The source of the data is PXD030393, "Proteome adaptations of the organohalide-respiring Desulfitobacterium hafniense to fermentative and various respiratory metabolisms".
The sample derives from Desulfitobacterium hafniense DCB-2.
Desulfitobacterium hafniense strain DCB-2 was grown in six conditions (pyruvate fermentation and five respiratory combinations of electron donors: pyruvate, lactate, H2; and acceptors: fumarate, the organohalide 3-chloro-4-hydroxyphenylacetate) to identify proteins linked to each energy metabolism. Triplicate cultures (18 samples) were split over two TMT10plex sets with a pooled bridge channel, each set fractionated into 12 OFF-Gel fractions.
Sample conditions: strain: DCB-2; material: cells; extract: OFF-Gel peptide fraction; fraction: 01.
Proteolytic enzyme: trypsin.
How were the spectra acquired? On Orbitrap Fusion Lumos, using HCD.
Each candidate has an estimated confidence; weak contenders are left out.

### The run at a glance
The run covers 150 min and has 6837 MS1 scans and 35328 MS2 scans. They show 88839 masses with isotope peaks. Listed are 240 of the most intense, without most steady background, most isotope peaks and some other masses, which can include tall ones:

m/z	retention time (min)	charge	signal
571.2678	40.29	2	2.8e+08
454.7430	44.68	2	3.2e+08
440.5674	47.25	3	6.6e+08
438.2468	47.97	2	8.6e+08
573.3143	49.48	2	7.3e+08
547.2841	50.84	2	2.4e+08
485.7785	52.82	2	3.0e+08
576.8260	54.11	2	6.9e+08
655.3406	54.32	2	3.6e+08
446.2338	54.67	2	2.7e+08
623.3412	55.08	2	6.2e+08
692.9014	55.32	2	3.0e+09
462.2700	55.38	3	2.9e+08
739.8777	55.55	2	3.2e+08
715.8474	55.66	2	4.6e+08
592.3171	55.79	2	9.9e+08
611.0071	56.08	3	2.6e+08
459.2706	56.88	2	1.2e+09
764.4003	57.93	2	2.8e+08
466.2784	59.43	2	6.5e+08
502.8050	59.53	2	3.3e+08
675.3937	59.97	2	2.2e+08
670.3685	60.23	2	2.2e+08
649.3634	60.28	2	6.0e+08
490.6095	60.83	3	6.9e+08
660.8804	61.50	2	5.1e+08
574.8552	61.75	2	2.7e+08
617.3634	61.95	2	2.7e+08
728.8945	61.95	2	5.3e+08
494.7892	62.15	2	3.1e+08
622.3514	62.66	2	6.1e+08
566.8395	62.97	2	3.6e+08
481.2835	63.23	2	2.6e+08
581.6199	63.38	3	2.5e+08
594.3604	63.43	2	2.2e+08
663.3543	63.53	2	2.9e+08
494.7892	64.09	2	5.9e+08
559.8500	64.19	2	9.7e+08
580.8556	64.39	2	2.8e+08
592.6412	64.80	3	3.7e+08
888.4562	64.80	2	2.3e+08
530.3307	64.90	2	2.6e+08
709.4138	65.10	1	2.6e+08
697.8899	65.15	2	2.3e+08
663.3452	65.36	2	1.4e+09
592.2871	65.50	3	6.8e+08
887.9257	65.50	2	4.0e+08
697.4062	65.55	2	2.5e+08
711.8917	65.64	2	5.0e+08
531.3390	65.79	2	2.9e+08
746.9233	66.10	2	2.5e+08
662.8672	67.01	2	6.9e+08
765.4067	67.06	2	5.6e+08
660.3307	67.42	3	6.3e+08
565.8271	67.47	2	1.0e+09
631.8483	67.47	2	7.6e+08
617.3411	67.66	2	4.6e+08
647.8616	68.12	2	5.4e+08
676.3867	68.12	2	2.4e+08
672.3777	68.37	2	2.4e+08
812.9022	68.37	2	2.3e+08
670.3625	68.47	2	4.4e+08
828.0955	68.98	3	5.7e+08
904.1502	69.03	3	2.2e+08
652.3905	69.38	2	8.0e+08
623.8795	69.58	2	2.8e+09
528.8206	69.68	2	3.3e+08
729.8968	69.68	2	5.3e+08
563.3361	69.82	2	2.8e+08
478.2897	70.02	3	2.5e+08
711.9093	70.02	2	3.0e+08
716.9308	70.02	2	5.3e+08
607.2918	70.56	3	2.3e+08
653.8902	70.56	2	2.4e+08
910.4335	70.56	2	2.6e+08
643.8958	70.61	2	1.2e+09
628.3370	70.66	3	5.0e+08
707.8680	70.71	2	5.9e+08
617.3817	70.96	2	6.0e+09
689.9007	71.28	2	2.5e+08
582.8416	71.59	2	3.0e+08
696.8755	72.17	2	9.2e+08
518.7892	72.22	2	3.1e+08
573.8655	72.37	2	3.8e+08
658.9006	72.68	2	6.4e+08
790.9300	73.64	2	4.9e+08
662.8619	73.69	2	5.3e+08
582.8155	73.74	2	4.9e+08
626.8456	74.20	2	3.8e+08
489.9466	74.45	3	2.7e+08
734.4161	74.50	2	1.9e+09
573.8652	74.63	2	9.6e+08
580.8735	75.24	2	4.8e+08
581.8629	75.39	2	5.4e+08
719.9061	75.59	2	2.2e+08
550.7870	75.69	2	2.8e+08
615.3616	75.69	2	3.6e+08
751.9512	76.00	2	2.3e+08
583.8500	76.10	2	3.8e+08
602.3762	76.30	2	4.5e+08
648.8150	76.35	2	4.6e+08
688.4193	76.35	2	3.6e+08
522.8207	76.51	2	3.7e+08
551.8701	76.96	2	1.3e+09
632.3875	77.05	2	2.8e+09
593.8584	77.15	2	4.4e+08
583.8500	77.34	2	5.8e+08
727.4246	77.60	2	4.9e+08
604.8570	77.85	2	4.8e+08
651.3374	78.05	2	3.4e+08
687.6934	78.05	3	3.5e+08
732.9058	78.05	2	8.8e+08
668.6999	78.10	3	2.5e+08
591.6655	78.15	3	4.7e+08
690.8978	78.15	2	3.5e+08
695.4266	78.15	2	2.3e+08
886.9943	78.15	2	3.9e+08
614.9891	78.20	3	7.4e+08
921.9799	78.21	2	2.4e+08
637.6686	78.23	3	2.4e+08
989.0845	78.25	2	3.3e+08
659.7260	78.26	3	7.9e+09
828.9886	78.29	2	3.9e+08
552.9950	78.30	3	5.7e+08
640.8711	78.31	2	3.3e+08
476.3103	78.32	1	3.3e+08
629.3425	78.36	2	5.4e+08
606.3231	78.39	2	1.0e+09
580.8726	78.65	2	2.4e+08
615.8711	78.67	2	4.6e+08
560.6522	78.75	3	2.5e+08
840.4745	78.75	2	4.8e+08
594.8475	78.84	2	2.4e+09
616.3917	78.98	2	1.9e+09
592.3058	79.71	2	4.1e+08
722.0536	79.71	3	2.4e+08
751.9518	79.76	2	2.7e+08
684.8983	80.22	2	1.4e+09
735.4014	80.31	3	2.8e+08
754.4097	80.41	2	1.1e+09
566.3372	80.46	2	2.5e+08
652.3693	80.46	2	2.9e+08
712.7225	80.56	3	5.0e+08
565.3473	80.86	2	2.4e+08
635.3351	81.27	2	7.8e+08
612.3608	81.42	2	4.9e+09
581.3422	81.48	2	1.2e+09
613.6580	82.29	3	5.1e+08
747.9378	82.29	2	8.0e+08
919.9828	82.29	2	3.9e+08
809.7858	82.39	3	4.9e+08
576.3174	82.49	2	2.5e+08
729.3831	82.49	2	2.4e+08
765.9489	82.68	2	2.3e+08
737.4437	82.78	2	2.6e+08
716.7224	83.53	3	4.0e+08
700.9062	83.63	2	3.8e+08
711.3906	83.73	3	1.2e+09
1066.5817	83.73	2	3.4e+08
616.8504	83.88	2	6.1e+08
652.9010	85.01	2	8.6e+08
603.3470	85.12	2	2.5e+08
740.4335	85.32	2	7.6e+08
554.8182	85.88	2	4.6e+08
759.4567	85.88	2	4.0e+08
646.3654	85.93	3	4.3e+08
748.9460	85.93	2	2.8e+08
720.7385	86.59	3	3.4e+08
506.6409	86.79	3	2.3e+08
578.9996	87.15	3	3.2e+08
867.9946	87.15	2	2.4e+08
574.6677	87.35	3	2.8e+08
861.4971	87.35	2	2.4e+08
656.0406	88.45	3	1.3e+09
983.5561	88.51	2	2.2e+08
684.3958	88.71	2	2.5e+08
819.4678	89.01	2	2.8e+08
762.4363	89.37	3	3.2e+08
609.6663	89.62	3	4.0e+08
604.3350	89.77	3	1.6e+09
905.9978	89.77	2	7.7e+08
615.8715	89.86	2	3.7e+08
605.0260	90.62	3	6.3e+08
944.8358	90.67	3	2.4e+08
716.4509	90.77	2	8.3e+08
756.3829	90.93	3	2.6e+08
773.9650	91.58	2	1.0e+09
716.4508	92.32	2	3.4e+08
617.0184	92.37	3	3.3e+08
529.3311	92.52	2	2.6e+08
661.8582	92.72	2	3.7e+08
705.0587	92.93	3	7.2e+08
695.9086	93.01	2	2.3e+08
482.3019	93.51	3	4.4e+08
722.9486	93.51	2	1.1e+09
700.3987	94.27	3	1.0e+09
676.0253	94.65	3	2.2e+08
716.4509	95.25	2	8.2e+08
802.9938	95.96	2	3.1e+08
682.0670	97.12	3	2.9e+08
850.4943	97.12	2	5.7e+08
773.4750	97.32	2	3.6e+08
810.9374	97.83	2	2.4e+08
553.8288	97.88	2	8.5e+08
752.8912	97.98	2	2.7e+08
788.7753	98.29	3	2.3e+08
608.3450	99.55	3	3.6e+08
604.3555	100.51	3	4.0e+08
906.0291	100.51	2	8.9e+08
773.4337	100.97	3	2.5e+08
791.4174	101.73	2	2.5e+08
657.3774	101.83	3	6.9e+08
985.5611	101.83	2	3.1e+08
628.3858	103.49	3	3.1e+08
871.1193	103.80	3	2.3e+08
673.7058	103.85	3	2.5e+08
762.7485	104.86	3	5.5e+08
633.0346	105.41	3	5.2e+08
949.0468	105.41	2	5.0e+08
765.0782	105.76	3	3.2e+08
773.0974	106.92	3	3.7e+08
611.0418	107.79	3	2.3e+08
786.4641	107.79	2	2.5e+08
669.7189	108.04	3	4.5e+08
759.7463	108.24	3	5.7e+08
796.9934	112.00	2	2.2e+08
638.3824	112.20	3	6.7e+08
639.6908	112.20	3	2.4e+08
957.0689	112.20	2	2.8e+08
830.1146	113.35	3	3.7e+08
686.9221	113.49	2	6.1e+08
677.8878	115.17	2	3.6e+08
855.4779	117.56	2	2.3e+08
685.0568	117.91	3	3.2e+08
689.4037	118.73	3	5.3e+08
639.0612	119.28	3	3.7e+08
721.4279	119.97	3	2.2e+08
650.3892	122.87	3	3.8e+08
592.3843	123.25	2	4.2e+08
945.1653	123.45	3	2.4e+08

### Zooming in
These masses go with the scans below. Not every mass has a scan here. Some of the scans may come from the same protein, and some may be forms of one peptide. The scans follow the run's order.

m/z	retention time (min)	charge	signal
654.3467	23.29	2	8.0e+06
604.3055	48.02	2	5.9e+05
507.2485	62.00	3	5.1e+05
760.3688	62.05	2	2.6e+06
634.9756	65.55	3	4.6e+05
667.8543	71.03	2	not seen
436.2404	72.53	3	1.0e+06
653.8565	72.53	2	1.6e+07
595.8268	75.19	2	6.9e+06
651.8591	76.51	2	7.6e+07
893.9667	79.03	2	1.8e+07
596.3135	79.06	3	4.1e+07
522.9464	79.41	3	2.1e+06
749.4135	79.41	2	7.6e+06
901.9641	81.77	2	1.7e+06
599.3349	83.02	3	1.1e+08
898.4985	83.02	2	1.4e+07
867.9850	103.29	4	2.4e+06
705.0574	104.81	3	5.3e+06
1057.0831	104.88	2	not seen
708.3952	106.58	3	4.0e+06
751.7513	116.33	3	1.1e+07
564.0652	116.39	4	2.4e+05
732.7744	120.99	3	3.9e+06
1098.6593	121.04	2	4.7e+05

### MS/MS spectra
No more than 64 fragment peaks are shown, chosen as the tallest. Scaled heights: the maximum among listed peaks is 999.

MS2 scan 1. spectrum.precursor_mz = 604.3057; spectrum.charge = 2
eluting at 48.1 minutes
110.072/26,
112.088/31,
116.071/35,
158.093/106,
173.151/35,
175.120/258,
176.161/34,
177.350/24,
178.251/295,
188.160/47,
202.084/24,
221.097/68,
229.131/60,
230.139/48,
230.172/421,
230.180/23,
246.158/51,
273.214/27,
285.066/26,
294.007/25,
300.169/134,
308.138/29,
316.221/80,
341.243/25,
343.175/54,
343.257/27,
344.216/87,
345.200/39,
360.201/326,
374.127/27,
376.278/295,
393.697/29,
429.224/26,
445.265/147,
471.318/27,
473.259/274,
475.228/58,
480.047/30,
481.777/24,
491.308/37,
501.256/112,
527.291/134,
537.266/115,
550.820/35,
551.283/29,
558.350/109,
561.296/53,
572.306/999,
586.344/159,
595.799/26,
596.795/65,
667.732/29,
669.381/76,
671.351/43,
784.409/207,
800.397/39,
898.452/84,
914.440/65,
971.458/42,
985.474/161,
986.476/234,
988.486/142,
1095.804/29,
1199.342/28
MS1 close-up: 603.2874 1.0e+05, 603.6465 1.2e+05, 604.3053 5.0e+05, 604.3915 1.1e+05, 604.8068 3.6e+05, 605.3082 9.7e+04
Sequence: [TMT6plex]-NELM[Oxidation]DNAR
Posterior probability: 99%
From: AAA ATPase (Dhaf_1718, B8FPV0)
Interpreted peaks: imm R-NH3 = 112.088 | y1-NH3 = 158.093 | y1 = 175.120 | y2-NH3 = 229.131 | whole tag = 230.172 | y2 = 246.158 | a1 = 316.221 | y3-NH3 = 343.175 | b1 = 344.216 | y3 = 360.201 | a2 = 445.265 | b2 = 473.259 | y4 = 475.228 | a3 = 558.350 | parent-CH4SO²⁺ = 572.306 | b3 = 586.344 | b4-CH4SO = 669.381 | y6-CH4SO = 671.351 | b5-CH4SO = 784.409 | y7-CH4SO = 800.397 | b6-CH4SO = 898.452

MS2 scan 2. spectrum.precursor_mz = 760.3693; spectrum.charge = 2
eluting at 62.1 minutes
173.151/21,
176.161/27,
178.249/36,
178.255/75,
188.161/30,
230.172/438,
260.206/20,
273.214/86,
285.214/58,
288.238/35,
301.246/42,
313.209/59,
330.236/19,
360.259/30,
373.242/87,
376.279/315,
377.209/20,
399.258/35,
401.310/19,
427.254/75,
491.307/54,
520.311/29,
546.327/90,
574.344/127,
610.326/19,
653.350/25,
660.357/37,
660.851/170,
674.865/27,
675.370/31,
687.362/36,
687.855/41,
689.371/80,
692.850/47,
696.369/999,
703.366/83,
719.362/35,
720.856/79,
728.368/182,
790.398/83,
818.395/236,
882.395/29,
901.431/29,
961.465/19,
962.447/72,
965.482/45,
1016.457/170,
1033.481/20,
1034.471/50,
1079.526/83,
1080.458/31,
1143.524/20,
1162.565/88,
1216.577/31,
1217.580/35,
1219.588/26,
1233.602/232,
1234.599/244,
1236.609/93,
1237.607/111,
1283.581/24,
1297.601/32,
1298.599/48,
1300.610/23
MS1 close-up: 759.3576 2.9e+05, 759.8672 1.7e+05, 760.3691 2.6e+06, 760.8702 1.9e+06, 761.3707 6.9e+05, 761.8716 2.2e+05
Sequence: [TMT6plex]-M[Oxidation]NFEDM[Oxidation]DK[TMT6plex]
Posterior probability: 90%
From: UPF0340 protein Dhaf_4827 (Dhaf_4827, B8FZ70)
Interpreted peaks: whole tag = 230.172 | y1 = 376.279 | b1 = 377.209 | b2-CH4SO = 427.254 | y2 = 491.307 | y3-CH4SO = 574.344 | a3 = 610.326 | y4-CH4SO = 689.371 | b4-CH4SO = 703.366 | parent-CH4SO²⁺ = 728.368 | b5-CH4SO = 818.395 | b5 = 882.395 | y6-CH4SO = 965.482 | y7-CH4SO = 1079.526 | b7-CH4SO = 1080.458 | y7 = 1143.524

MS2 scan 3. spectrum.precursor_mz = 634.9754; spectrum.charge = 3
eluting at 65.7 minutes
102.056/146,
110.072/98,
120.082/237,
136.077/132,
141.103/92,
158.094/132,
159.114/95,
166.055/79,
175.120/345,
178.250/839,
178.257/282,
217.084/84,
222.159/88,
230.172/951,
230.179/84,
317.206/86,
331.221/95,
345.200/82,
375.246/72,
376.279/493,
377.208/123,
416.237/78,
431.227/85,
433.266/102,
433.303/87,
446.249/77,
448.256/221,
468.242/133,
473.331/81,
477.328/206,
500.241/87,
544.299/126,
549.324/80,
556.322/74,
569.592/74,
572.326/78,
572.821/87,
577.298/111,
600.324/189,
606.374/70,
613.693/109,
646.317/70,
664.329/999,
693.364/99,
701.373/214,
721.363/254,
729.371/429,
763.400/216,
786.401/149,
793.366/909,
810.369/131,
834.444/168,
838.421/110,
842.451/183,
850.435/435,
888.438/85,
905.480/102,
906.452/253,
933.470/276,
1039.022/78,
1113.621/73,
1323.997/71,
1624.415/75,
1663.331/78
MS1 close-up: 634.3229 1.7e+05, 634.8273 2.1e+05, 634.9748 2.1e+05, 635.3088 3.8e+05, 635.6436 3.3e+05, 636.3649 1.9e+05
Sequence: [TMT6plex]-M[Oxidation]TGEELM[Oxidation]SVSETTAR
Posterior probability: 99%
From: Integron cassette protein domain-containing protein (Dhaf_3303, B8G2H1)
Interpreted peaks: imm E = 102.056 | y1-NH3 = 158.094 | y1 = 175.120 | whole tag = 230.172 | b1 = 377.208 | y4-NH3 = 431.227 | y4 = 448.256 | y5 = 577.298 | b4-CH4SO = 600.324 | b4-H2O = 646.317 | b5-CH4SO = 729.371 | y7 = 763.400 | b5 = 793.366 | b6-CH4SO = 842.451 | y8 = 850.435 | b6-H2O = 888.438 | b6 = 906.452 | y9-CH4SO = 933.470

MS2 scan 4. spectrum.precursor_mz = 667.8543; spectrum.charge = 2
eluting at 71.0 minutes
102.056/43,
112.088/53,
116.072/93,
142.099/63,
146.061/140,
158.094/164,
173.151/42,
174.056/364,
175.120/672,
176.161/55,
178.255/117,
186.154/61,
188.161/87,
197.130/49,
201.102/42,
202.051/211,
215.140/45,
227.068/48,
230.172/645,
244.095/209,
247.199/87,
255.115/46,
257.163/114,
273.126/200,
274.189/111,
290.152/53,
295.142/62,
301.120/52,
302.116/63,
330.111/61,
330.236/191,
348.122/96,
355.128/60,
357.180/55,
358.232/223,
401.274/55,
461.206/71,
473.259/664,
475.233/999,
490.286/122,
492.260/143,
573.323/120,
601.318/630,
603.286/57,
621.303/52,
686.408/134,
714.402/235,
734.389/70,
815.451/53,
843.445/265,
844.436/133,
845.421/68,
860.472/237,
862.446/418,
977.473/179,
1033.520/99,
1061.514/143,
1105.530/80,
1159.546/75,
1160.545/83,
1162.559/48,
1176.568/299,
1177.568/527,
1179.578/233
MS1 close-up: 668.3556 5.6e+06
Sequence: [TMT6plex]-QDQIEW[Dioxidation]VR
Posterior probability: 90%
From: Precorrin-3B C17-methyltransferase (Dhaf_1300, B8G238)
Interpreted peaks: imm E = 102.056 | imm R-NH3 = 112.088 | y1-NH3 = 158.094 | y1 = 175.120 | whole tag = 230.172 | int. DQ = 244.095 | y2-NH3 = 257.163 | y2 = 274.189 | int. EW[Dioxidation]-H2O = 330.111 | a1 = 330.236 | int. EW[Dioxidation] = 348.122 | int. DQI = 357.180 | b1 = 358.232 | int. IEW[Dioxidation] = 461.206 | b2 = 473.259 | y3-NH3 = 475.233 | y3 = 492.260 | a3 = 573.323 | b3 = 601.318 | y4-H2O = 603.286 | y4 = 621.303 | a4 = 686.408 | b4 = 714.402 | y5 = 734.389 | a5 = 815.451 | b5 = 843.445 | y6-H2O = 844.436 | y6-NH3 = 845.421 | y6 = 862.446 | y7 = 977.473 | a6 = 1033.520 | b6 = 1061.514

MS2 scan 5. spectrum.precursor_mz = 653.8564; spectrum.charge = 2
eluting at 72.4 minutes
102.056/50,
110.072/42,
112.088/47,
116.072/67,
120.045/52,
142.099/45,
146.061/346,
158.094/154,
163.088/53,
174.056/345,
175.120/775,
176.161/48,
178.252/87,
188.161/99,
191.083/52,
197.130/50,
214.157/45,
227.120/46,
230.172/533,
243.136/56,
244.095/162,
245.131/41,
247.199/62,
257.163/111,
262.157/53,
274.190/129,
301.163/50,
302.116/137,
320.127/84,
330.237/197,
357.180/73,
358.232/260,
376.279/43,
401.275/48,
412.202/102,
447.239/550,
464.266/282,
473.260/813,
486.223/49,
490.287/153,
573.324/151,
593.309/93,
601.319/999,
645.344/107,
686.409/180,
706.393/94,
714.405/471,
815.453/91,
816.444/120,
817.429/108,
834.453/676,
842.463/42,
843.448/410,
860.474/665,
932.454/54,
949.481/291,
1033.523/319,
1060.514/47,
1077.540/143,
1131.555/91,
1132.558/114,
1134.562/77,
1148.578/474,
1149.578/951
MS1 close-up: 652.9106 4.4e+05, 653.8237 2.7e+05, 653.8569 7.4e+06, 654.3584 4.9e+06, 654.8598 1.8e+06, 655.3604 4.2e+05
Relative to scan 4, this peptide measures about 28.00 Da lighter. The peaks in common include scan 4's b1, b2, b3, b4, b5, y1 and y2. Shifted by that mass: that scan's b6 to 1033.523, y3 to 464.266, y4 to 593.309, y5 to 706.393, y6 to 834.453.
Sequence: [TMT6plex]-QDQIEW[Trp->Kynurenin]VR
Posterior probability: 90%
From: Precorrin-3B C17-methyltransferase (Dhaf_1300, B8G238)
Interpreted peaks: imm E = 102.056 | imm R-NH3 = 112.088 | y1-NH3 = 158.094 | y1 = 175.120 | whole tag = 230.172 | int. IE = 243.136 | int. DQ = 244.095 | y2-NH3 = 257.163 | y2 = 274.190 | int. EW[Trp->Kynurenin]-H2O = 302.116 | int. EW[Trp->Kynurenin] = 320.127 | a1 = 330.237 | int. DQI = 357.180 | b1 = 358.232 | y3-NH3 = 447.239 | y3 = 464.266 | b2 = 473.260 | int. DQIE = 486.223 | a3 = 573.324 | y4 = 593.309 | b3 = 601.319 | parent-NH3²⁺ = 645.344 | a4 = 686.409 | y5 = 706.393 | b4 = 714.405 | a5 = 815.453 | y6-H2O = 816.444 | y6-NH3 = 817.429 | y6 = 834.453 | b5 = 843.448 | y7-NH3 = 932.454 | y7 = 949.481 | b6 = 1033.523

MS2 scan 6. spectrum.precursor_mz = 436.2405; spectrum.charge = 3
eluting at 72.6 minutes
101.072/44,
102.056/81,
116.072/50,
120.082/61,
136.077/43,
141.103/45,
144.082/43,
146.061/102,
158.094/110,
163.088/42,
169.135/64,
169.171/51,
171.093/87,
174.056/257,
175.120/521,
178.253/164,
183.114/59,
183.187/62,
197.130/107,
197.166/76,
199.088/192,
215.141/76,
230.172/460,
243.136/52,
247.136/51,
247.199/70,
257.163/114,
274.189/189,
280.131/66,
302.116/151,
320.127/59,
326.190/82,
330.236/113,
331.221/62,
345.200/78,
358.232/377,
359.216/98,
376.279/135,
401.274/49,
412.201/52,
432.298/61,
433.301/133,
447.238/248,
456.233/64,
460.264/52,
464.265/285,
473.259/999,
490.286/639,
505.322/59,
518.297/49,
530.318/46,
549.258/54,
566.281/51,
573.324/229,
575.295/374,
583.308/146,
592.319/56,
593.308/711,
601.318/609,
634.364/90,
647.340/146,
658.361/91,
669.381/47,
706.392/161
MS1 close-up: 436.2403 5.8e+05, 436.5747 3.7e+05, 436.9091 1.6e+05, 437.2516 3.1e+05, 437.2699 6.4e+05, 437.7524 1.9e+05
Same neutral mass as scan 5, at another charge and at about the same time. The peaks in common include scan 5's b1, b2, b3, y1, y2, y3, y4 and y5.
Sequence: [TMT6plex]-QDQIEW[Trp->Kynurenin]VR
Posterior probability: 90%
From: Precorrin-3B C17-methyltransferase (Dhaf_1300, B8G238)
Interpreted peaks: imm Q = 101.072 | imm E = 102.056 | y1-NH3 = 158.094 | y1 = 175.120 | int. IE-CO = 215.141 | whole tag = 230.172 | int. IE = 243.136 | y2-NH3 = 257.163 | y2 = 274.189 | int. EW[Trp->Kynurenin]-H2O = 302.116 | int. EW[Trp->Kynurenin] = 320.127 | a1 = 330.236 | b1 = 358.232 | y3-NH3 = 447.238 | b2-NH3 = 456.233 | y3 = 464.265 | b2 = 473.259 | a3 = 573.324 | y4-H2O = 575.295 | b3-H2O = 583.308 | y4 = 593.308 | b3 = 601.318 | y5 = 706.392

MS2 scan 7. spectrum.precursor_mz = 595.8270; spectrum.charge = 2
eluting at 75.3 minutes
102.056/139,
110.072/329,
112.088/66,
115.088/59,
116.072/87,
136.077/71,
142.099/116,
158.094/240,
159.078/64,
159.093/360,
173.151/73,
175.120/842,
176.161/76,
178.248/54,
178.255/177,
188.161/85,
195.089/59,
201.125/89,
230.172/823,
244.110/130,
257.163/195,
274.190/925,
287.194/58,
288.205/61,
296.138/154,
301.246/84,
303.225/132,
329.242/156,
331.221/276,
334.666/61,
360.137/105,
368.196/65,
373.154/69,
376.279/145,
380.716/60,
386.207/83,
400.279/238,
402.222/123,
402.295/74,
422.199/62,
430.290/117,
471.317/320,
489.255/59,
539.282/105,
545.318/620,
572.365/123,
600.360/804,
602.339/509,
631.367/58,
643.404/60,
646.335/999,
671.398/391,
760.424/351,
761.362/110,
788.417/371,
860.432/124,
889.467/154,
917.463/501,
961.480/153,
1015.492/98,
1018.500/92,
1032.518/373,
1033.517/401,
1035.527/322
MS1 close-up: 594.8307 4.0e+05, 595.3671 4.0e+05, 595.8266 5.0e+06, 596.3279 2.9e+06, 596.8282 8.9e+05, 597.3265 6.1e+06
Sequence: [TMT6plex]-TVDGWEVR
Posterior probability: 99%
From: Integron cassette protein domain-containing protein (Dhaf_3303, B8G2H1)
Interpreted peaks: imm E = 102.056 | imm R-NH3 = 112.088 | y1-NH3 = 158.094 | imm W = 159.093 | y1 = 175.120 | whole tag = 230.172 | int. GW = 244.110 | y2-NH3 = 257.163 | y2 = 274.190 | a1 = 303.225 | b1 = 331.221 | int. GWE = 373.154 | y3-NH3 = 386.207 | a2 = 402.295 | b2 = 430.290 | b3 = 545.318 | b4 = 602.339 | y5 = 646.335 | a5 = 760.424 | y6 = 761.362 | b5 = 788.417 | y7 = 860.432 | a6 = 889.467 | b6 = 917.463

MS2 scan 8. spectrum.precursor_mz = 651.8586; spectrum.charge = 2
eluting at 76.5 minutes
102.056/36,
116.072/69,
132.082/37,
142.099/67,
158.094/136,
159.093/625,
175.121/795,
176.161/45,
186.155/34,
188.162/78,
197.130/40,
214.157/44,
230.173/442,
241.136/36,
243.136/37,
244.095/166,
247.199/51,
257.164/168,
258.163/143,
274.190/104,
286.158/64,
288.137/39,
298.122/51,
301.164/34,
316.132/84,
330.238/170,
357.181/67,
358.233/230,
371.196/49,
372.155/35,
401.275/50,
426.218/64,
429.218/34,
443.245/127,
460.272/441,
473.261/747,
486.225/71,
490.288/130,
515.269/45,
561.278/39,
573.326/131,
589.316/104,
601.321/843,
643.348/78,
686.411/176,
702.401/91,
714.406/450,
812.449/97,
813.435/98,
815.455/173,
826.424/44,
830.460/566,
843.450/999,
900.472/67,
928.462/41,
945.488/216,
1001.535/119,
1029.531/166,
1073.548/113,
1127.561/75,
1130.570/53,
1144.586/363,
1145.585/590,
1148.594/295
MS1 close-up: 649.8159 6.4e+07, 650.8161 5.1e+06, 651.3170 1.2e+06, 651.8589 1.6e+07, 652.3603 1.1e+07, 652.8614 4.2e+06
Against scan 5, the neutral mass is about 4.00 Da lighter. Shared peaks include that scan's b1, b2, b3, b4, b5, y1 and y2. Moved by the same mass: that scan's b6 to 1029.531, y3 to 460.272, y4 to 589.316, y5 to 702.401, y6 to 830.460.
Sequence: [TMT6plex]-QDQIEWVR
Posterior probability: 99%
From: Precorrin-3B C17-methyltransferase (Dhaf_1300, B8G238)
Interpreted peaks: imm E = 102.056 | y1-NH3 = 158.094 | imm W = 159.093 | y1 = 175.121 | whole tag = 230.173 | int. IE = 243.136 | int. DQ = 244.095 | y2-NH3 = 257.164 | y2 = 274.190 | y4-H2O²⁺ = 286.158 | int. EW-CO = 288.137 | int. EW-H2O = 298.122 | int. EW = 316.132 | a1 = 330.238 | int. DQI = 357.181 | b1 = 358.233 | int. QIE = 371.196 | int. IEW = 429.218 | y3-NH3 = 443.245 | y3 = 460.272 | b2 = 473.261 | int. DQIE = 486.225 | a3 = 573.326 | y4 = 589.316 | b3 = 601.321 | parent-NH3²⁺ = 643.348 | a4 = 686.411 | y5 = 702.401 | b4 = 714.406 | y6-H2O = 812.449 | y6-NH3 = 813.435 | a5 = 815.455 | b5-NH3 = 826.424 | y6 = 830.460 | b5 = 843.450 | y7-NH3 = 928.462 | y7 = 945.488 | a6 = 1001.535 | b6 = 1029.531

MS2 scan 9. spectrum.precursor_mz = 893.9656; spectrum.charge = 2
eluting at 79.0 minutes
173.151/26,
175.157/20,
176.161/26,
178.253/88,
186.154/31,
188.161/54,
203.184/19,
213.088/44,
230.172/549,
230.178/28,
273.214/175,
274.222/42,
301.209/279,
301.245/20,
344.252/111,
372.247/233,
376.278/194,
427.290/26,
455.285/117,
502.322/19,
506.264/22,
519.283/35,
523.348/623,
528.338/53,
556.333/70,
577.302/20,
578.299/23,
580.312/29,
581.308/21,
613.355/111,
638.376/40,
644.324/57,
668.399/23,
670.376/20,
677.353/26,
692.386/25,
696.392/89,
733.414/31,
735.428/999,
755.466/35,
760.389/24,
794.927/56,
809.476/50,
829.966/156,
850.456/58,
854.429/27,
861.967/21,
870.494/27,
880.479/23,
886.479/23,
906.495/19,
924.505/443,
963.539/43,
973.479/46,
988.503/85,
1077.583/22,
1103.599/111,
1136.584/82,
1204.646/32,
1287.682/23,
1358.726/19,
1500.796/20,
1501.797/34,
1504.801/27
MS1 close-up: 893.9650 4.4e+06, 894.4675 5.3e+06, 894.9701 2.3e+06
Sequence: [TMT6plex]-AAM[Oxidation]TGM[Oxidation]LDPDFK[TMT6plex]
Posterior probability: 99%
From: Translation initiation factor IF-2 (infB, Q24UI6)
Interpreted peaks: int. DP = 213.088 | whole tag = 230.172 | a1 = 273.214 | b1 = 301.209 | a2 = 344.252 | b2 = 372.247 | y1 = 376.278 | b3-CH4SO = 455.285 | b3 = 519.283 | y2 = 523.348 | b4-CH4SO = 556.333 | b5-CH4SO = 613.355 | y3 = 638.376 | b5 = 677.353 | y4 = 735.428 | b6-CH4SO = 760.389 | y5 = 850.456 | parent-CH4SO²⁺ = 861.967 | y6 = 963.539 | b8-CH4SO = 988.503 | y8-CH4SO = 1103.599 | y9-CH4SO = 1204.646

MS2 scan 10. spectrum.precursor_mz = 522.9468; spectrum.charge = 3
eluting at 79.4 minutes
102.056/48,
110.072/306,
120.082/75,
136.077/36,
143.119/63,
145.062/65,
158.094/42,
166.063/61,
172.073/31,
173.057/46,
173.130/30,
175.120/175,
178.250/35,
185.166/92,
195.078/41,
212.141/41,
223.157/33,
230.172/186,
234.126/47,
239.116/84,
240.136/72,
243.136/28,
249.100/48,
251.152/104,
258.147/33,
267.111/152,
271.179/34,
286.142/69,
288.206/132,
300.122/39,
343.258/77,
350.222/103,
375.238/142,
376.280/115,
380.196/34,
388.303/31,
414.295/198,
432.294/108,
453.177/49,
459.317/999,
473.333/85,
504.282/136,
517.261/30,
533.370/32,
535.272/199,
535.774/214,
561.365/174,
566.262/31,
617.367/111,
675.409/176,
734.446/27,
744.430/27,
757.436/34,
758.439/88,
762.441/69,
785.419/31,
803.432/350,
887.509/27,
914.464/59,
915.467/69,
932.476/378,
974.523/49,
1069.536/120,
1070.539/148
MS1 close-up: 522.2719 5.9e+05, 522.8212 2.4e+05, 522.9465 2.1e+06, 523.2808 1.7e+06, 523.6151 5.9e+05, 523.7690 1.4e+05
Sequence: DGIVIHEGELESLR
Posterior probability: 99%
From: Translation initiation factor IF-2 (infB, Q24UI6)
Interpreted peaks: imm E = 102.056 | imm H = 110.072 | a2 = 145.062 | y1-NH3 = 158.094 | b2 = 173.057 | y1 = 175.120 | a3 = 258.147 | y2-NH3 = 271.179 | b3 = 286.142 | y2 = 288.206 | int. VIH = 350.222 | y3 = 375.238 | int. IHE = 380.196 | int. HEGE = 453.177 | y4 = 504.282 | y9²⁺ = 535.272 | y9²⁺ isotope = 535.774 | y5 = 617.367 | y7-H2O = 785.419 | y7 = 803.432 | y8-H2O = 914.464 | y8 = 932.476 | y9 = 1069.536 | y9 isotope = 1070.539

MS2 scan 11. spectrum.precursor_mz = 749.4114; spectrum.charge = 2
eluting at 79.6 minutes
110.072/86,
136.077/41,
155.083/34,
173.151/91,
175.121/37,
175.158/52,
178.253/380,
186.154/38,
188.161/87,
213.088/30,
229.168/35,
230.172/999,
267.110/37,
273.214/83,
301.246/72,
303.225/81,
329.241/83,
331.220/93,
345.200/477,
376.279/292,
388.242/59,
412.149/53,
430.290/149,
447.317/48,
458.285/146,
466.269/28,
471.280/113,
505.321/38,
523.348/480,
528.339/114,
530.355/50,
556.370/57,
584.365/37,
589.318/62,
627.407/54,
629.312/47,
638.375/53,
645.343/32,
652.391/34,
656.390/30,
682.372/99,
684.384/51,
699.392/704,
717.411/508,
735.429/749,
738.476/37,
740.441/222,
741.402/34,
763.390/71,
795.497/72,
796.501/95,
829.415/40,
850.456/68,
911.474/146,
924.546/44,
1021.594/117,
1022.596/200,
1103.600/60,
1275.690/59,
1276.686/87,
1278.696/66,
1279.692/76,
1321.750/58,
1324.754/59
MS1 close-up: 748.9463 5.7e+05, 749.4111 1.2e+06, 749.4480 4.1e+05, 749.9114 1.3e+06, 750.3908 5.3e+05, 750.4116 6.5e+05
Compared with scan 9, the neutral mass is about 289.11 Da lighter. Shared peaks include that scan's y1, y2, y3, y4 and y5. Moved by the same mass: that scan's b5 to 388.242 (b2 here).
Sequence: [TMT6plex]-TGM[Oxidation]LDPDFK[TMT6plex]
Posterior probability: 99%
From: Translation initiation factor IF-2 (infB, Q24UI6)
Interpreted peaks: whole tag = 230.172 | a1 = 303.225 | b1 = 331.220 | y1 = 376.279 | b2 = 388.242 | b3-CH4SO = 471.280 | y2 = 523.348 | b4-CH4SO = 584.365 | y3 = 638.375 | b5-CH4SO = 699.392 | parent-CH4SO²⁺ = 717.411 | y4 = 735.429 | b5 = 763.390 | y5 = 850.456 | b7-CH4SO = 911.474 | y8-CH4SO = 1103.600

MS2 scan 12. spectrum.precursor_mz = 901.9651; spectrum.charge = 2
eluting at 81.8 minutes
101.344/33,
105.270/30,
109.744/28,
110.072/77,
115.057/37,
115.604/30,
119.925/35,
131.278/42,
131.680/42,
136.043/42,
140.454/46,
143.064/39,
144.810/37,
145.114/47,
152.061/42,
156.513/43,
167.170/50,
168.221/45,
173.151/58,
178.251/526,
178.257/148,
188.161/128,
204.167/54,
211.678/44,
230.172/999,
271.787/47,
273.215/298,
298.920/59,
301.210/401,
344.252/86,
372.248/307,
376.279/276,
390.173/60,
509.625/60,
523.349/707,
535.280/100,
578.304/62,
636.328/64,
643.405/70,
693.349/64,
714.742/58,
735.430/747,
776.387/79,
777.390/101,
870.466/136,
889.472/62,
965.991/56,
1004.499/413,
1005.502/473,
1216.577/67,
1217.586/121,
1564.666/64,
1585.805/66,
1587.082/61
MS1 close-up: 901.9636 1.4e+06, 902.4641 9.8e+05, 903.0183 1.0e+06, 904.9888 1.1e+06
Relative to scan 9, the neutral mass is about 16.00 Da heavier. Recurring here: scan 9's b1, b2, y1, y2 and y4. Shifted by that mass: scan 9's b3 to 535.280, b5 to 693.349.
Sequence: [TMT6plex]-AAM[Dioxidation]TGM[Oxidation]LDPDFK[TMT6plex]
Posterior probability: 90%
From: Translation initiation factor IF-2 (infB, Q24UI6)
Interpreted peaks: whole tag = 230.172 | a1 = 273.215 | b1 = 301.210 | a2 = 344.252 | b2 = 372.248 | y1 = 376.279 | y2 = 523.349 | b3 = 535.280 | b4 = 636.328 | b5 = 693.349 | y4 = 735.430 | b6-CH4SO = 776.387 | b7-CH4SO = 889.472 | b8-CH4SO = 1004.499 | b8-CH4SO isotope = 1005.502 | b10-CH4SO = 1216.577

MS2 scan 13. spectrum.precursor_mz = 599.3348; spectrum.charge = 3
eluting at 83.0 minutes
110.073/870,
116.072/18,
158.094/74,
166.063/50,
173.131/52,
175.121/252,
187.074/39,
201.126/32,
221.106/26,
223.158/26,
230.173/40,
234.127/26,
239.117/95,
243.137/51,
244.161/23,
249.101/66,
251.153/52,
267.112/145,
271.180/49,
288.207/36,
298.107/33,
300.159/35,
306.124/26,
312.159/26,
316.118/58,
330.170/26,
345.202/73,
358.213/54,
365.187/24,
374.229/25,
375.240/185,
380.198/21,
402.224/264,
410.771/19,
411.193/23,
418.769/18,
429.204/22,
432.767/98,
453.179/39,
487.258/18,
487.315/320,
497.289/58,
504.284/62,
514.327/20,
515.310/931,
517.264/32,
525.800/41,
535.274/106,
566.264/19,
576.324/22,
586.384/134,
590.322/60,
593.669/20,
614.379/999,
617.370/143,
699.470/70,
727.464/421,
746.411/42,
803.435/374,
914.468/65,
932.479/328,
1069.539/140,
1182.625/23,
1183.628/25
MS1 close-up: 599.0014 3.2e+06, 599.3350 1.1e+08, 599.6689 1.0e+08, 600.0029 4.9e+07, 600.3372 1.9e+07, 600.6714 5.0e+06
Compared with scan 10, this peptide measures about 229.16 Da heavier. Shared peaks include scan 10's y2, y3, y4, y5, y7, y8, y9 and y9²⁺. Shifted by that mass: scan 10's b2 to 402.224, b3 to 515.310.
Sequence: [TMT6plex]-DGIVIHEGELESLR
Posterior probability: 99%
From: Translation initiation factor IF-2 (infB, Q24UI6)
Interpreted peaks: imm H = 110.073 | y1-NH3 = 158.094 | int. SL-CO = 173.131 | y1 = 175.121 | int. EG = 187.074 | int. SL = 201.126 | int. IH-CO = 223.158 | whole tag = 230.173 | int. HE-CO = 239.117 | int. EL = 243.137 | int. HE-H2O = 249.101 | int. IH = 251.153 | int. HE = 267.112 | y2-NH3 = 271.180 | y2 = 288.207 | int. EGE-H2O = 298.107 | int. GEL = 300.159 | int. LES-H2O = 312.159 | int. EGE = 316.118 | int. LES = 330.170 | b1 = 345.202 | y3-NH3 = 358.213 | a2 = 374.229 | y3 = 375.240 | int. IHE = 380.198 | b2 = 402.224 | int. EGEL = 429.204 | b6²⁺ = 432.767 | int. HEGE = 453.179 | y4-NH3 = 487.258 | a3 = 487.315 | b7²⁺ = 497.289 | y4 = 504.284 | b3 = 515.310 | b8²⁺ = 525.800 | y9²⁺ = 535.274 | a4 = 586.384 | b9²⁺ = 590.322 | b4 = 614.379 | y5 = 617.370 | a5 = 699.470 | b5 = 727.464 | y6 = 746.411 | y7 = 803.435 | y8-H2O = 914.468 | y8 = 932.479 | y9 = 1069.539 | y10 = 1182.625 | y10 isotope = 1183.628

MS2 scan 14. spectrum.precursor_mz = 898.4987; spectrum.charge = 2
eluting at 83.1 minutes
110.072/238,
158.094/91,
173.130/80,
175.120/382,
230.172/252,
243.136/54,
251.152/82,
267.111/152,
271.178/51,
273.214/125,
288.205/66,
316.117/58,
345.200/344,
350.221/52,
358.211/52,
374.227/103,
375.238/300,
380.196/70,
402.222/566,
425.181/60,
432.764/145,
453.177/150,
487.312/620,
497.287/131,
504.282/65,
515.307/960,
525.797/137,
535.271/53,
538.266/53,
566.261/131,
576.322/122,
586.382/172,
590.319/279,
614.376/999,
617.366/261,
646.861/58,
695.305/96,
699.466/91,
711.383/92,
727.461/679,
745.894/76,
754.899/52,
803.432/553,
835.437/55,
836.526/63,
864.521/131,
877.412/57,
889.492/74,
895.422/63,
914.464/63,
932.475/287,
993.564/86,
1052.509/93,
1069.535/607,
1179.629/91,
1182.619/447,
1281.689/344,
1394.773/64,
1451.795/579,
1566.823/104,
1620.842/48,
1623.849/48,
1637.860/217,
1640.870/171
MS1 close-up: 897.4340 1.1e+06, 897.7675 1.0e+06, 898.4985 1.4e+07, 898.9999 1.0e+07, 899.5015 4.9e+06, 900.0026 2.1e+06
The same neutral mass as scan 13, at another charge and at about the same time. Shared peaks include scan 13's y3, y4, y5, y7, y8, y9, y9²⁺ and y10.
Sequence: [TMT6plex]-DGIVIHEGELESLR
Posterior probability: 99%
From: Translation initiation factor IF-2 (infB, Q24UI6)
Interpreted peaks: imm H = 110.072 | y1-NH3 = 158.094 | y1 = 175.120 | whole tag = 230.172 | int. EL = 243.136 | int. IH = 251.152 | int. HE = 267.111 | y2-NH3 = 271.178 | y2 = 288.205 | int. EGE = 316.117 | b1 = 345.200 | int. VIH = 350.221 | y3-NH3 = 358.211 | a2 = 374.227 | y3 = 375.238 | int. IHE = 380.196 | b2 = 402.222 | int. HEGE = 453.177 | a3 = 487.312 | b7²⁺ = 497.287 | y4 = 504.282 | b3 = 515.307 | b8²⁺ = 525.797 | y9²⁺ = 535.271 | a4 = 586.382 | b9²⁺ = 590.319 | b4 = 614.376 | y5 = 617.366 | b10²⁺ = 646.861 | a5 = 699.466 | b11²⁺ = 711.383 | b5 = 727.461 | b12-H2O²⁺ = 745.894 | b12²⁺ = 754.899 | y7 = 803.432 | a6 = 836.526 | b6 = 864.521 | parent-H2O²⁺ = 889.492 | y8-H2O = 914.464 | y8 = 932.475 | b7 = 993.564 | y9-NH3 = 1052.509 | y9 = 1069.535 | b9 = 1179.629 | y10 = 1182.619 | y11 = 1281.689 | y12 = 1394.773 | y13 = 1451.795

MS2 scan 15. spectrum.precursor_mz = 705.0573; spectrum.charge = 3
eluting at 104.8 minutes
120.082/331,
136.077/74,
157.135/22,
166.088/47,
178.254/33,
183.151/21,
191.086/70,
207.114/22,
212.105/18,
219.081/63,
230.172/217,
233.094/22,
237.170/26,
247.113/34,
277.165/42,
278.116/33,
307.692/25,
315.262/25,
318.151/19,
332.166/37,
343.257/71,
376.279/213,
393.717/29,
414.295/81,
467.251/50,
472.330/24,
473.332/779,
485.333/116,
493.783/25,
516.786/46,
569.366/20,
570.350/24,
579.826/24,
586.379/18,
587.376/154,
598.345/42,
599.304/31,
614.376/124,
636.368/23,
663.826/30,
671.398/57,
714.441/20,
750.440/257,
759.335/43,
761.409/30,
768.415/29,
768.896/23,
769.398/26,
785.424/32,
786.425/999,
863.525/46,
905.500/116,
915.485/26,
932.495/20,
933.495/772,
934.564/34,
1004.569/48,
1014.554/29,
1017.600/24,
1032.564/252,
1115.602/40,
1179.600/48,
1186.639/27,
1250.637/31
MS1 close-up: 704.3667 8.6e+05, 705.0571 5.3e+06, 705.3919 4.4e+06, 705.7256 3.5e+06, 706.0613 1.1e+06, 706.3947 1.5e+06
Sequence: [TMT6plex]-LAAEGDFVM[Oxidation]AIYNPK[TMT6plex]
Posterior probability: 99%
From: Precorrin-3B C17-methyltransferase (Dhaf_1300, B8G238)
Interpreted peaks: imm F = 120.082 | imm Y = 136.077 | int. M[Oxidation]A-CO = 191.086 | int. NP = 212.105 | int. M[Oxidation]A = 219.081 | whole tag = 230.172 | y2²⁺ = 237.170 | int. VM[Oxidation] = 247.113 | int. YN = 278.116 | a1 = 315.262 | int. VM[Oxidation]A = 318.151 | int. M[Oxidation]AI = 332.166 | b1 = 343.257 | y1 = 376.279 | b2 = 414.295 | y2 = 473.332 | b3 = 485.333 | y3-H2O = 569.366 | y3-NH3 = 570.350 | a4 = 586.379 | y3 = 587.376 | b4 = 614.376 | b5 = 671.398 | y4 = 750.440 | b6-H2O = 768.415 | b6 = 786.425 | y5 = 863.525 | a7 = 905.500 | b7-H2O = 915.485 | b7 = 933.495 | y6 = 934.564 | a8 = 1004.569 | b8-H2O = 1014.554 | y7-CH4SO = 1017.600 | b8 = 1032.564 | b9-CH4SO = 1115.602 | b9 = 1179.600 | b10-CH4SO = 1186.639 | b10 = 1250.637

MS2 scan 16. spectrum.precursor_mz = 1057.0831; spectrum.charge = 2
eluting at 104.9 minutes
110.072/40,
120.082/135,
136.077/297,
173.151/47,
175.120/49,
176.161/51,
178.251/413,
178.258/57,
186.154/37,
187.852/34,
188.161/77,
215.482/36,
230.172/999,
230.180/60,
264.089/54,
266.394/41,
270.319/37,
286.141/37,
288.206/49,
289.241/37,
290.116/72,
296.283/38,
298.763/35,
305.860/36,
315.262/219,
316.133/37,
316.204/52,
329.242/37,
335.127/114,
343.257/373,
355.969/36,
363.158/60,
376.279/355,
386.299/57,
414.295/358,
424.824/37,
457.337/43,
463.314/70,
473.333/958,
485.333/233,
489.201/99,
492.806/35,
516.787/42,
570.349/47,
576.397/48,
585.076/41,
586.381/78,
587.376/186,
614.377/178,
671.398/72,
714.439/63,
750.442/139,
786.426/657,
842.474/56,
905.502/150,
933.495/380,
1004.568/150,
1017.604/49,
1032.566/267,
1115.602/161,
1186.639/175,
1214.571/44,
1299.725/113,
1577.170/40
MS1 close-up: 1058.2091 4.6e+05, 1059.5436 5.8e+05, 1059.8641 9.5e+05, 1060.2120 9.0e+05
Same neutral mass as scan 15, in a different charge state and at about the same time. Shared peaks include that scan's b5, b6, b7, b8, y1, y2, y3 and y4.
Sequence: [TMT6plex]-LAAEGDFVM[Oxidation]AIYNPK[TMT6plex]
Posterior probability: 99%
From: Precorrin-3B C17-methyltransferase (Dhaf_1300, B8G238)
Interpreted peaks: imm F = 120.082 | imm Y = 136.077 | whole tag = 230.172 | a1 = 315.262 | b1 = 343.257 | y1 = 376.279 | a2 = 386.299 | b2 = 414.295 | a3 = 457.337 | y2 = 473.333 | b3 = 485.333 | y3-NH3 = 570.349 | a4 = 586.381 | y3 = 587.376 | b4 = 614.377 | b5 = 671.398 | y4 = 750.442 | b6 = 786.426 | a7 = 905.502 | b7 = 933.495 | a8 = 1004.568 | y7-CH4SO = 1017.604 | b8 = 1032.566 | b9-CH4SO = 1115.602 | b10-CH4SO = 1186.639 | b11-CH4SO = 1299.725

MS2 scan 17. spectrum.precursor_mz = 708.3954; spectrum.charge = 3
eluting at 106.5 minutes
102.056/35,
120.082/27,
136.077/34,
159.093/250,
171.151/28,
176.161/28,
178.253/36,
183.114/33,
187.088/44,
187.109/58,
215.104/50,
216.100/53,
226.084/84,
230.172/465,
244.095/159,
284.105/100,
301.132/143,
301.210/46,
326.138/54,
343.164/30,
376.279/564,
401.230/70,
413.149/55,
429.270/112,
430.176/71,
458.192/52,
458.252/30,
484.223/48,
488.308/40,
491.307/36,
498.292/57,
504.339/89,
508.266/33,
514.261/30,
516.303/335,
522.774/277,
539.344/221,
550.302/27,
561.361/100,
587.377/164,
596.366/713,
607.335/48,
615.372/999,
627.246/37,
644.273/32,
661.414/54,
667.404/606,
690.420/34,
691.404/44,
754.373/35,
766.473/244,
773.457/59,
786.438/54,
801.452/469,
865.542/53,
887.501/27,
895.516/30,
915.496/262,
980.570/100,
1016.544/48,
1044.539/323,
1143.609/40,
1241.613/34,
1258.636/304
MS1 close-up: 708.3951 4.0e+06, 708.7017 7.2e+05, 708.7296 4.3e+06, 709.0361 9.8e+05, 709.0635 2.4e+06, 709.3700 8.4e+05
Sequence: [TMT6plex]-AQSVWNEVDVVAGYK[TMT6plex]
Posterior probability: 99%
From: Precorrin-3B C17-methyltransferase (Dhaf_1300, B8G238)
Interpreted peaks: imm E = 102.056 | imm Y = 136.077 | imm W = 159.093 | int. SV = 187.109 | int. VD = 215.104 | int. QS = 216.100 | int. NE-H2O = 226.084 | whole tag = 230.172 | int. NE = 244.095 | int. WN = 301.132 | b1 = 301.210 | int. NEV = 343.164 | y1 = 376.279 | b2 = 429.270 | int. WNE = 430.176 | int. NEVD = 458.192 | a3 = 488.308 | b3-H2O = 498.292 | b3 = 516.303 | y2 = 539.344 | a4 = 587.377 | y3 = 596.366 | b4 = 615.372 | y4 = 667.404 | y5 = 766.473 | a5 = 773.457 | b5 = 801.452 | y6 = 865.542 | a6 = 887.501 | b6 = 915.496 | y7 = 980.570 | a7 = 1016.544 | b7 = 1044.539 | b8 = 1143.609 | b9-NH3 = 1241.613 | b9 = 1258.636

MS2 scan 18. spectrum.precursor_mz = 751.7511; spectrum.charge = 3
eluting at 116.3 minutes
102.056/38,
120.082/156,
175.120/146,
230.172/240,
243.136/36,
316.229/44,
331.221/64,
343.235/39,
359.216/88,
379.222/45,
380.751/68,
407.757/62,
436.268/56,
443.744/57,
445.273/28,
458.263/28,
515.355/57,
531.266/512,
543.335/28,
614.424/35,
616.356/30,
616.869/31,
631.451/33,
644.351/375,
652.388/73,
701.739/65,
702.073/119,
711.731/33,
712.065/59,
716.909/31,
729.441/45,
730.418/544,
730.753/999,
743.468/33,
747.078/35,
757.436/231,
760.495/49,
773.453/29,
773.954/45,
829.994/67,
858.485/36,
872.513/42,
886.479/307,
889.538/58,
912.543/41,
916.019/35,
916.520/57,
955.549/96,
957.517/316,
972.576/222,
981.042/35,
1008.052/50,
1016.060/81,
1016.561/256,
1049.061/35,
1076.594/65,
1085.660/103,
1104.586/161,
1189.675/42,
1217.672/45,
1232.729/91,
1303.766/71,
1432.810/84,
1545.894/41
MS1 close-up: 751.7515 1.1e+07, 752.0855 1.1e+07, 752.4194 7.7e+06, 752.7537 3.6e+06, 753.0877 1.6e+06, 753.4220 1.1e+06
Sequence: [TMT6plex]-EGDIIEAFIM[Oxidation]EEVK[TMT6plex]R
Posterior probability: 99%
From: Translation initiation factor IF-2 (infB, Q24UI6)
Interpreted peaks: imm E = 102.056 | imm F = 120.082 | y1 = 175.120 | whole tag = 230.172 | int. IE = 243.136 | y3²⁺ = 316.229 | a1 = 331.221 | b1 = 359.216 | y4²⁺ = 380.751 | y5-H2O²⁺ = 436.268 | y5²⁺ = 445.273 | y2-NH3 = 515.355 | b3 = 531.266 | y3-NH3 = 614.424 | a4 = 616.356 | y3 = 631.451 | b4 = 644.351 | a5 = 729.441 | parent-CH4SO³⁺ = 730.418 | parent-CH4SO³⁺ isotope = 730.753 | y4-NH3 = 743.468 | b5 = 757.436 | y4 = 760.495 | a6 = 858.485 | y5-NH3 = 872.513 | b6 = 886.479 | y5 = 889.538 | b7 = 957.517 | y6-CH4SO = 972.576 | a8 = 1076.594 | y7-CH4SO = 1085.660 | b8 = 1104.586 | a9 = 1189.675 | b9 = 1217.672 | y8-CH4SO = 1232.729 | y9-CH4SO = 1303.766 | y10-CH4SO = 1432.810 | y11-CH4SO = 1545.894

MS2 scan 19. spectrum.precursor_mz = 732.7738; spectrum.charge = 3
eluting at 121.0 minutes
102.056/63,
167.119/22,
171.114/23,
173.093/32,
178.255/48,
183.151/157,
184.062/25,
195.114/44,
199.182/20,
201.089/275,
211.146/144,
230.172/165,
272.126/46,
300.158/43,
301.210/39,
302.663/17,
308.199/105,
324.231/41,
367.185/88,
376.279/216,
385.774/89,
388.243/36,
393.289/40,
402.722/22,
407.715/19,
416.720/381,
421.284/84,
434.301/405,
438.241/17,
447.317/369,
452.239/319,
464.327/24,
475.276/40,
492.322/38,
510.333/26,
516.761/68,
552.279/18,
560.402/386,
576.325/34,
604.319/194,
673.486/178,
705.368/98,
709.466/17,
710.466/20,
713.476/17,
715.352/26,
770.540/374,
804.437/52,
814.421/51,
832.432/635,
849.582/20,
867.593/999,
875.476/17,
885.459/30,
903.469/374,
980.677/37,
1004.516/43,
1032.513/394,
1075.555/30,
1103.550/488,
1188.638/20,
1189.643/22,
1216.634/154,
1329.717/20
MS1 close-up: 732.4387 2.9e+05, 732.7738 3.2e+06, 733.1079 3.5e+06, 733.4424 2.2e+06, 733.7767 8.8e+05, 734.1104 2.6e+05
Sequence: [TMT6plex]-ASSEEVAEALLPPLLAK[TMT6plex]
Posterior probability: 99%
From: UPF0340 protein Dhaf_4827 (Dhaf_4827, B8FZ70)
Interpreted peaks: imm E = 102.056 | int. PP-CO = 167.119 | int. VA = 171.114 | int. AE-CO = 173.093 | int. LP-CO = 183.151 | int. PP = 195.114 | int. AE = 201.089 | int. LP = 211.146 | whole tag = 230.172 | int. AEA = 272.126 | int. EVA = 300.158 | b1 = 301.210 | int. LPP = 308.199 | int. LLP = 324.231 | y1 = 376.279 | y5²⁺ = 385.774 | b2 = 388.243 | int. LLPP = 421.284 | y6²⁺ = 434.301 | y2 = 447.317 | b3 = 475.276 | int. PPLLA = 492.322 | y3 = 560.402 | a4 = 576.325 | b4 = 604.319 | y4 = 673.486 | b5-H2O = 715.352 | y5 = 770.540 | a6 = 804.437 | b6-H2O = 814.421 | b6 = 832.432 | y6 = 867.593 | a7 = 875.476 | b7-H2O = 885.459 | b7 = 903.469 | y7 = 980.677 | a8 = 1004.516 | b8 = 1032.513 | a9 = 1075.555 | b9 = 1103.550 | a10 = 1188.638 | a10 isotope = 1189.643 | b10 = 1216.634 | b11 = 1329.717

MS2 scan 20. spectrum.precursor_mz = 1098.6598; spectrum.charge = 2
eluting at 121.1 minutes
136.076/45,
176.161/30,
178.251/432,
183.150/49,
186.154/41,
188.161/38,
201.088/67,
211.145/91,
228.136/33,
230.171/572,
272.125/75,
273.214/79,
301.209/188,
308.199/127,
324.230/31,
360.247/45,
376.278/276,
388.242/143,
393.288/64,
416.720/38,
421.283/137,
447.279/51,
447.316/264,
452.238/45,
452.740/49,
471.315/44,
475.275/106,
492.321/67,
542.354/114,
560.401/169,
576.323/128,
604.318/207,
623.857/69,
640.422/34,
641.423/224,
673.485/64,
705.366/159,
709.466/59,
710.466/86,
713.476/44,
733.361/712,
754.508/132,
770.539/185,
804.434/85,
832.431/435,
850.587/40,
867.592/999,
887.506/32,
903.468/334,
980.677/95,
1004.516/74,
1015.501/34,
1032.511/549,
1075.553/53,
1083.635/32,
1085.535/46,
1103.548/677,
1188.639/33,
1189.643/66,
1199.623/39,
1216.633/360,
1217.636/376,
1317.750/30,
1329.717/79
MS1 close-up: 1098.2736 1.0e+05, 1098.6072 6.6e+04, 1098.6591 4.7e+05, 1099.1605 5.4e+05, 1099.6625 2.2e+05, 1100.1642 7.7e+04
The same neutral mass as scan 19, at another charge and at about the same time. The peaks in common include that scan's b11, y1, y2, y3, y4, y5, y6 and y7.
Sequence: [TMT6plex]-ASSEEVAEALLPPLLAK[TMT6plex]
Posterior probability: 99%
From: UPF0340 protein Dhaf_4827 (Dhaf_4827, B8FZ70)
Interpreted peaks: int. LP-CO = 183.150 | int. AE = 201.088 | int. LP = 211.145 | whole tag = 230.171 | int. AEA = 272.125 | a1 = 273.214 | b1 = 301.209 | int. LPP = 308.199 | int. LLP = 324.230 | a2 = 360.247 | y1 = 376.278 | b2 = 388.242 | int. LLPP = 421.283 | a3 = 447.279 | y2 = 447.316 | b3 = 475.275 | int. PPLLA = 492.321 | y3 = 560.401 | a4 = 576.323 | b4 = 604.318 | y4 = 673.485 | a5 = 705.366 | b5 = 733.361 | y5 = 770.539 | a6 = 804.434 | b6 = 832.431 | y6 = 867.592 | b7 = 903.468 | y7 = 980.677 | a8 = 1004.516 | b8 = 1032.511 | a9 = 1075.553 | b9-H2O = 1085.535 | b9 = 1103.548 | a10 = 1188.639 | b10 = 1216.633 | b10 isotope = 1217.636 | b11 = 1329.717

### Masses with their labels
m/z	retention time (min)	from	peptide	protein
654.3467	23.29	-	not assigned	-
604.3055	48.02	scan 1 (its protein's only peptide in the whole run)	[TMT6plex]-NELM[Oxidation]DNAR	AAA ATPase (B8FPV0) (rests on one peptide)
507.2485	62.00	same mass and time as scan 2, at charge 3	[TMT6plex]-M[Oxidation]NFEDM[Oxidation]DK[TMT6plex]	UPF0340 protein Dhaf_4827 (B8FZ70)
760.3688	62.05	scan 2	[TMT6plex]-M[Oxidation]NFEDM[Oxidation]DK[TMT6plex]	UPF0340 protein Dhaf_4827 (B8FZ70)
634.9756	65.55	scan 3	[TMT6plex]-M[Oxidation]TGEELM[Oxidation]SVSETTAR	Integron cassette protein domain-containing protein (B8G2H1)
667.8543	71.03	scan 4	[TMT6plex]-QDQIEW[Dioxidation]VR	Precorrin-3B C17-methyltransferase (B8G238)
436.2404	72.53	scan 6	[TMT6plex]-QDQIEW[Trp->Kynurenin]VR	Precorrin-3B C17-methyltransferase (B8G238)
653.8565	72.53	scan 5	[TMT6plex]-QDQIEW[Trp->Kynurenin]VR	Precorrin-3B C17-methyltransferase (B8G238)
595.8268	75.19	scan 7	[TMT6plex]-TVDGWEVR	Integron cassette protein domain-containing protein (B8G2H1)
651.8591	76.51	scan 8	[TMT6plex]-QDQIEWVR	Precorrin-3B C17-methyltransferase (B8G238)
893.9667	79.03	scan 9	[TMT6plex]-AAM[Oxidation]TGM[Oxidation]LDPDFK[TMT6plex]	infB
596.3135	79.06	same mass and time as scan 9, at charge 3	[TMT6plex]-AAM[Oxidation]TGM[Oxidation]LDPDFK[TMT6plex]	infB
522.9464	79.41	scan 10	DGIVIHEGELESLR	infB
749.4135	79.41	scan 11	[TMT6plex]-TGM[Oxidation]LDPDFK[TMT6plex]	infB
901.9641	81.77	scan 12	[TMT6plex]-AAM[Dioxidation]TGM[Oxidation]LDPDFK[TMT6plex]	infB
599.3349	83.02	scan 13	[TMT6plex]-DGIVIHEGELESLR	infB
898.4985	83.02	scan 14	[TMT6plex]-DGIVIHEGELESLR	infB
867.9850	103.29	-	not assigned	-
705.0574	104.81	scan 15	[TMT6plex]-LAAEGDFVM[Oxidation]AIYNPK[TMT6plex]	Precorrin-3B C17-methyltransferase (B8G238)
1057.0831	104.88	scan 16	[TMT6plex]-LAAEGDFVM[Oxidation]AIYNPK[TMT6plex]	Precorrin-3B C17-methyltransferase (B8G238)
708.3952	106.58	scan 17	[TMT6plex]-AQSVWNEVDVVAGYK[TMT6plex]	Precorrin-3B C17-methyltransferase (B8G238)
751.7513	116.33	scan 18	[TMT6plex]-EGDIIEAFIM[Oxidation]EEVK[TMT6plex]R	infB
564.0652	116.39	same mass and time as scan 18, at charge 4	[TMT6plex]-EGDIIEAFIM[Oxidation]EEVK[TMT6plex]R	infB
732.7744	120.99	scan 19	[TMT6plex]-ASSEEVAEALLPPLLAK[TMT6plex]	UPF0340 protein Dhaf_4827 (B8FZ70)
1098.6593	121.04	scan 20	[TMT6plex]-ASSEEVAEALLPPLLAK[TMT6plex]	UPF0340 protein Dhaf_4827 (B8FZ70)

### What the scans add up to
- Scans 2, 19 and 20: 2 peptides of UPF0340 protein Dhaf_4827 (Dhaf_4827, B8FZ70). These scans cover residues 1-8 and 46-62 of its 182 residues.
- Scans 3 and 7: 2 peptides of Integron cassette protein domain-containing protein (Dhaf_3303, B8G2H1). These scans cover residues 1-15 and 218-225 of its 307 residues.
- Scans 4, 5, 6, 8, 15, 16 and 17: 3 peptides of Precorrin-3B C17-methyltransferase (Dhaf_1300, B8G238). These scans cover residues 30-44, 160-174 and 179-186 of its 253 residues.
- Scans 9, 10, 11, 12, 13, 14 and 18: 4 peptides of Translation initiation factor IF-2 (infB, Q24UI6). These scans cover residues 862-873, 915-928 and 955-969 of its 971 residues.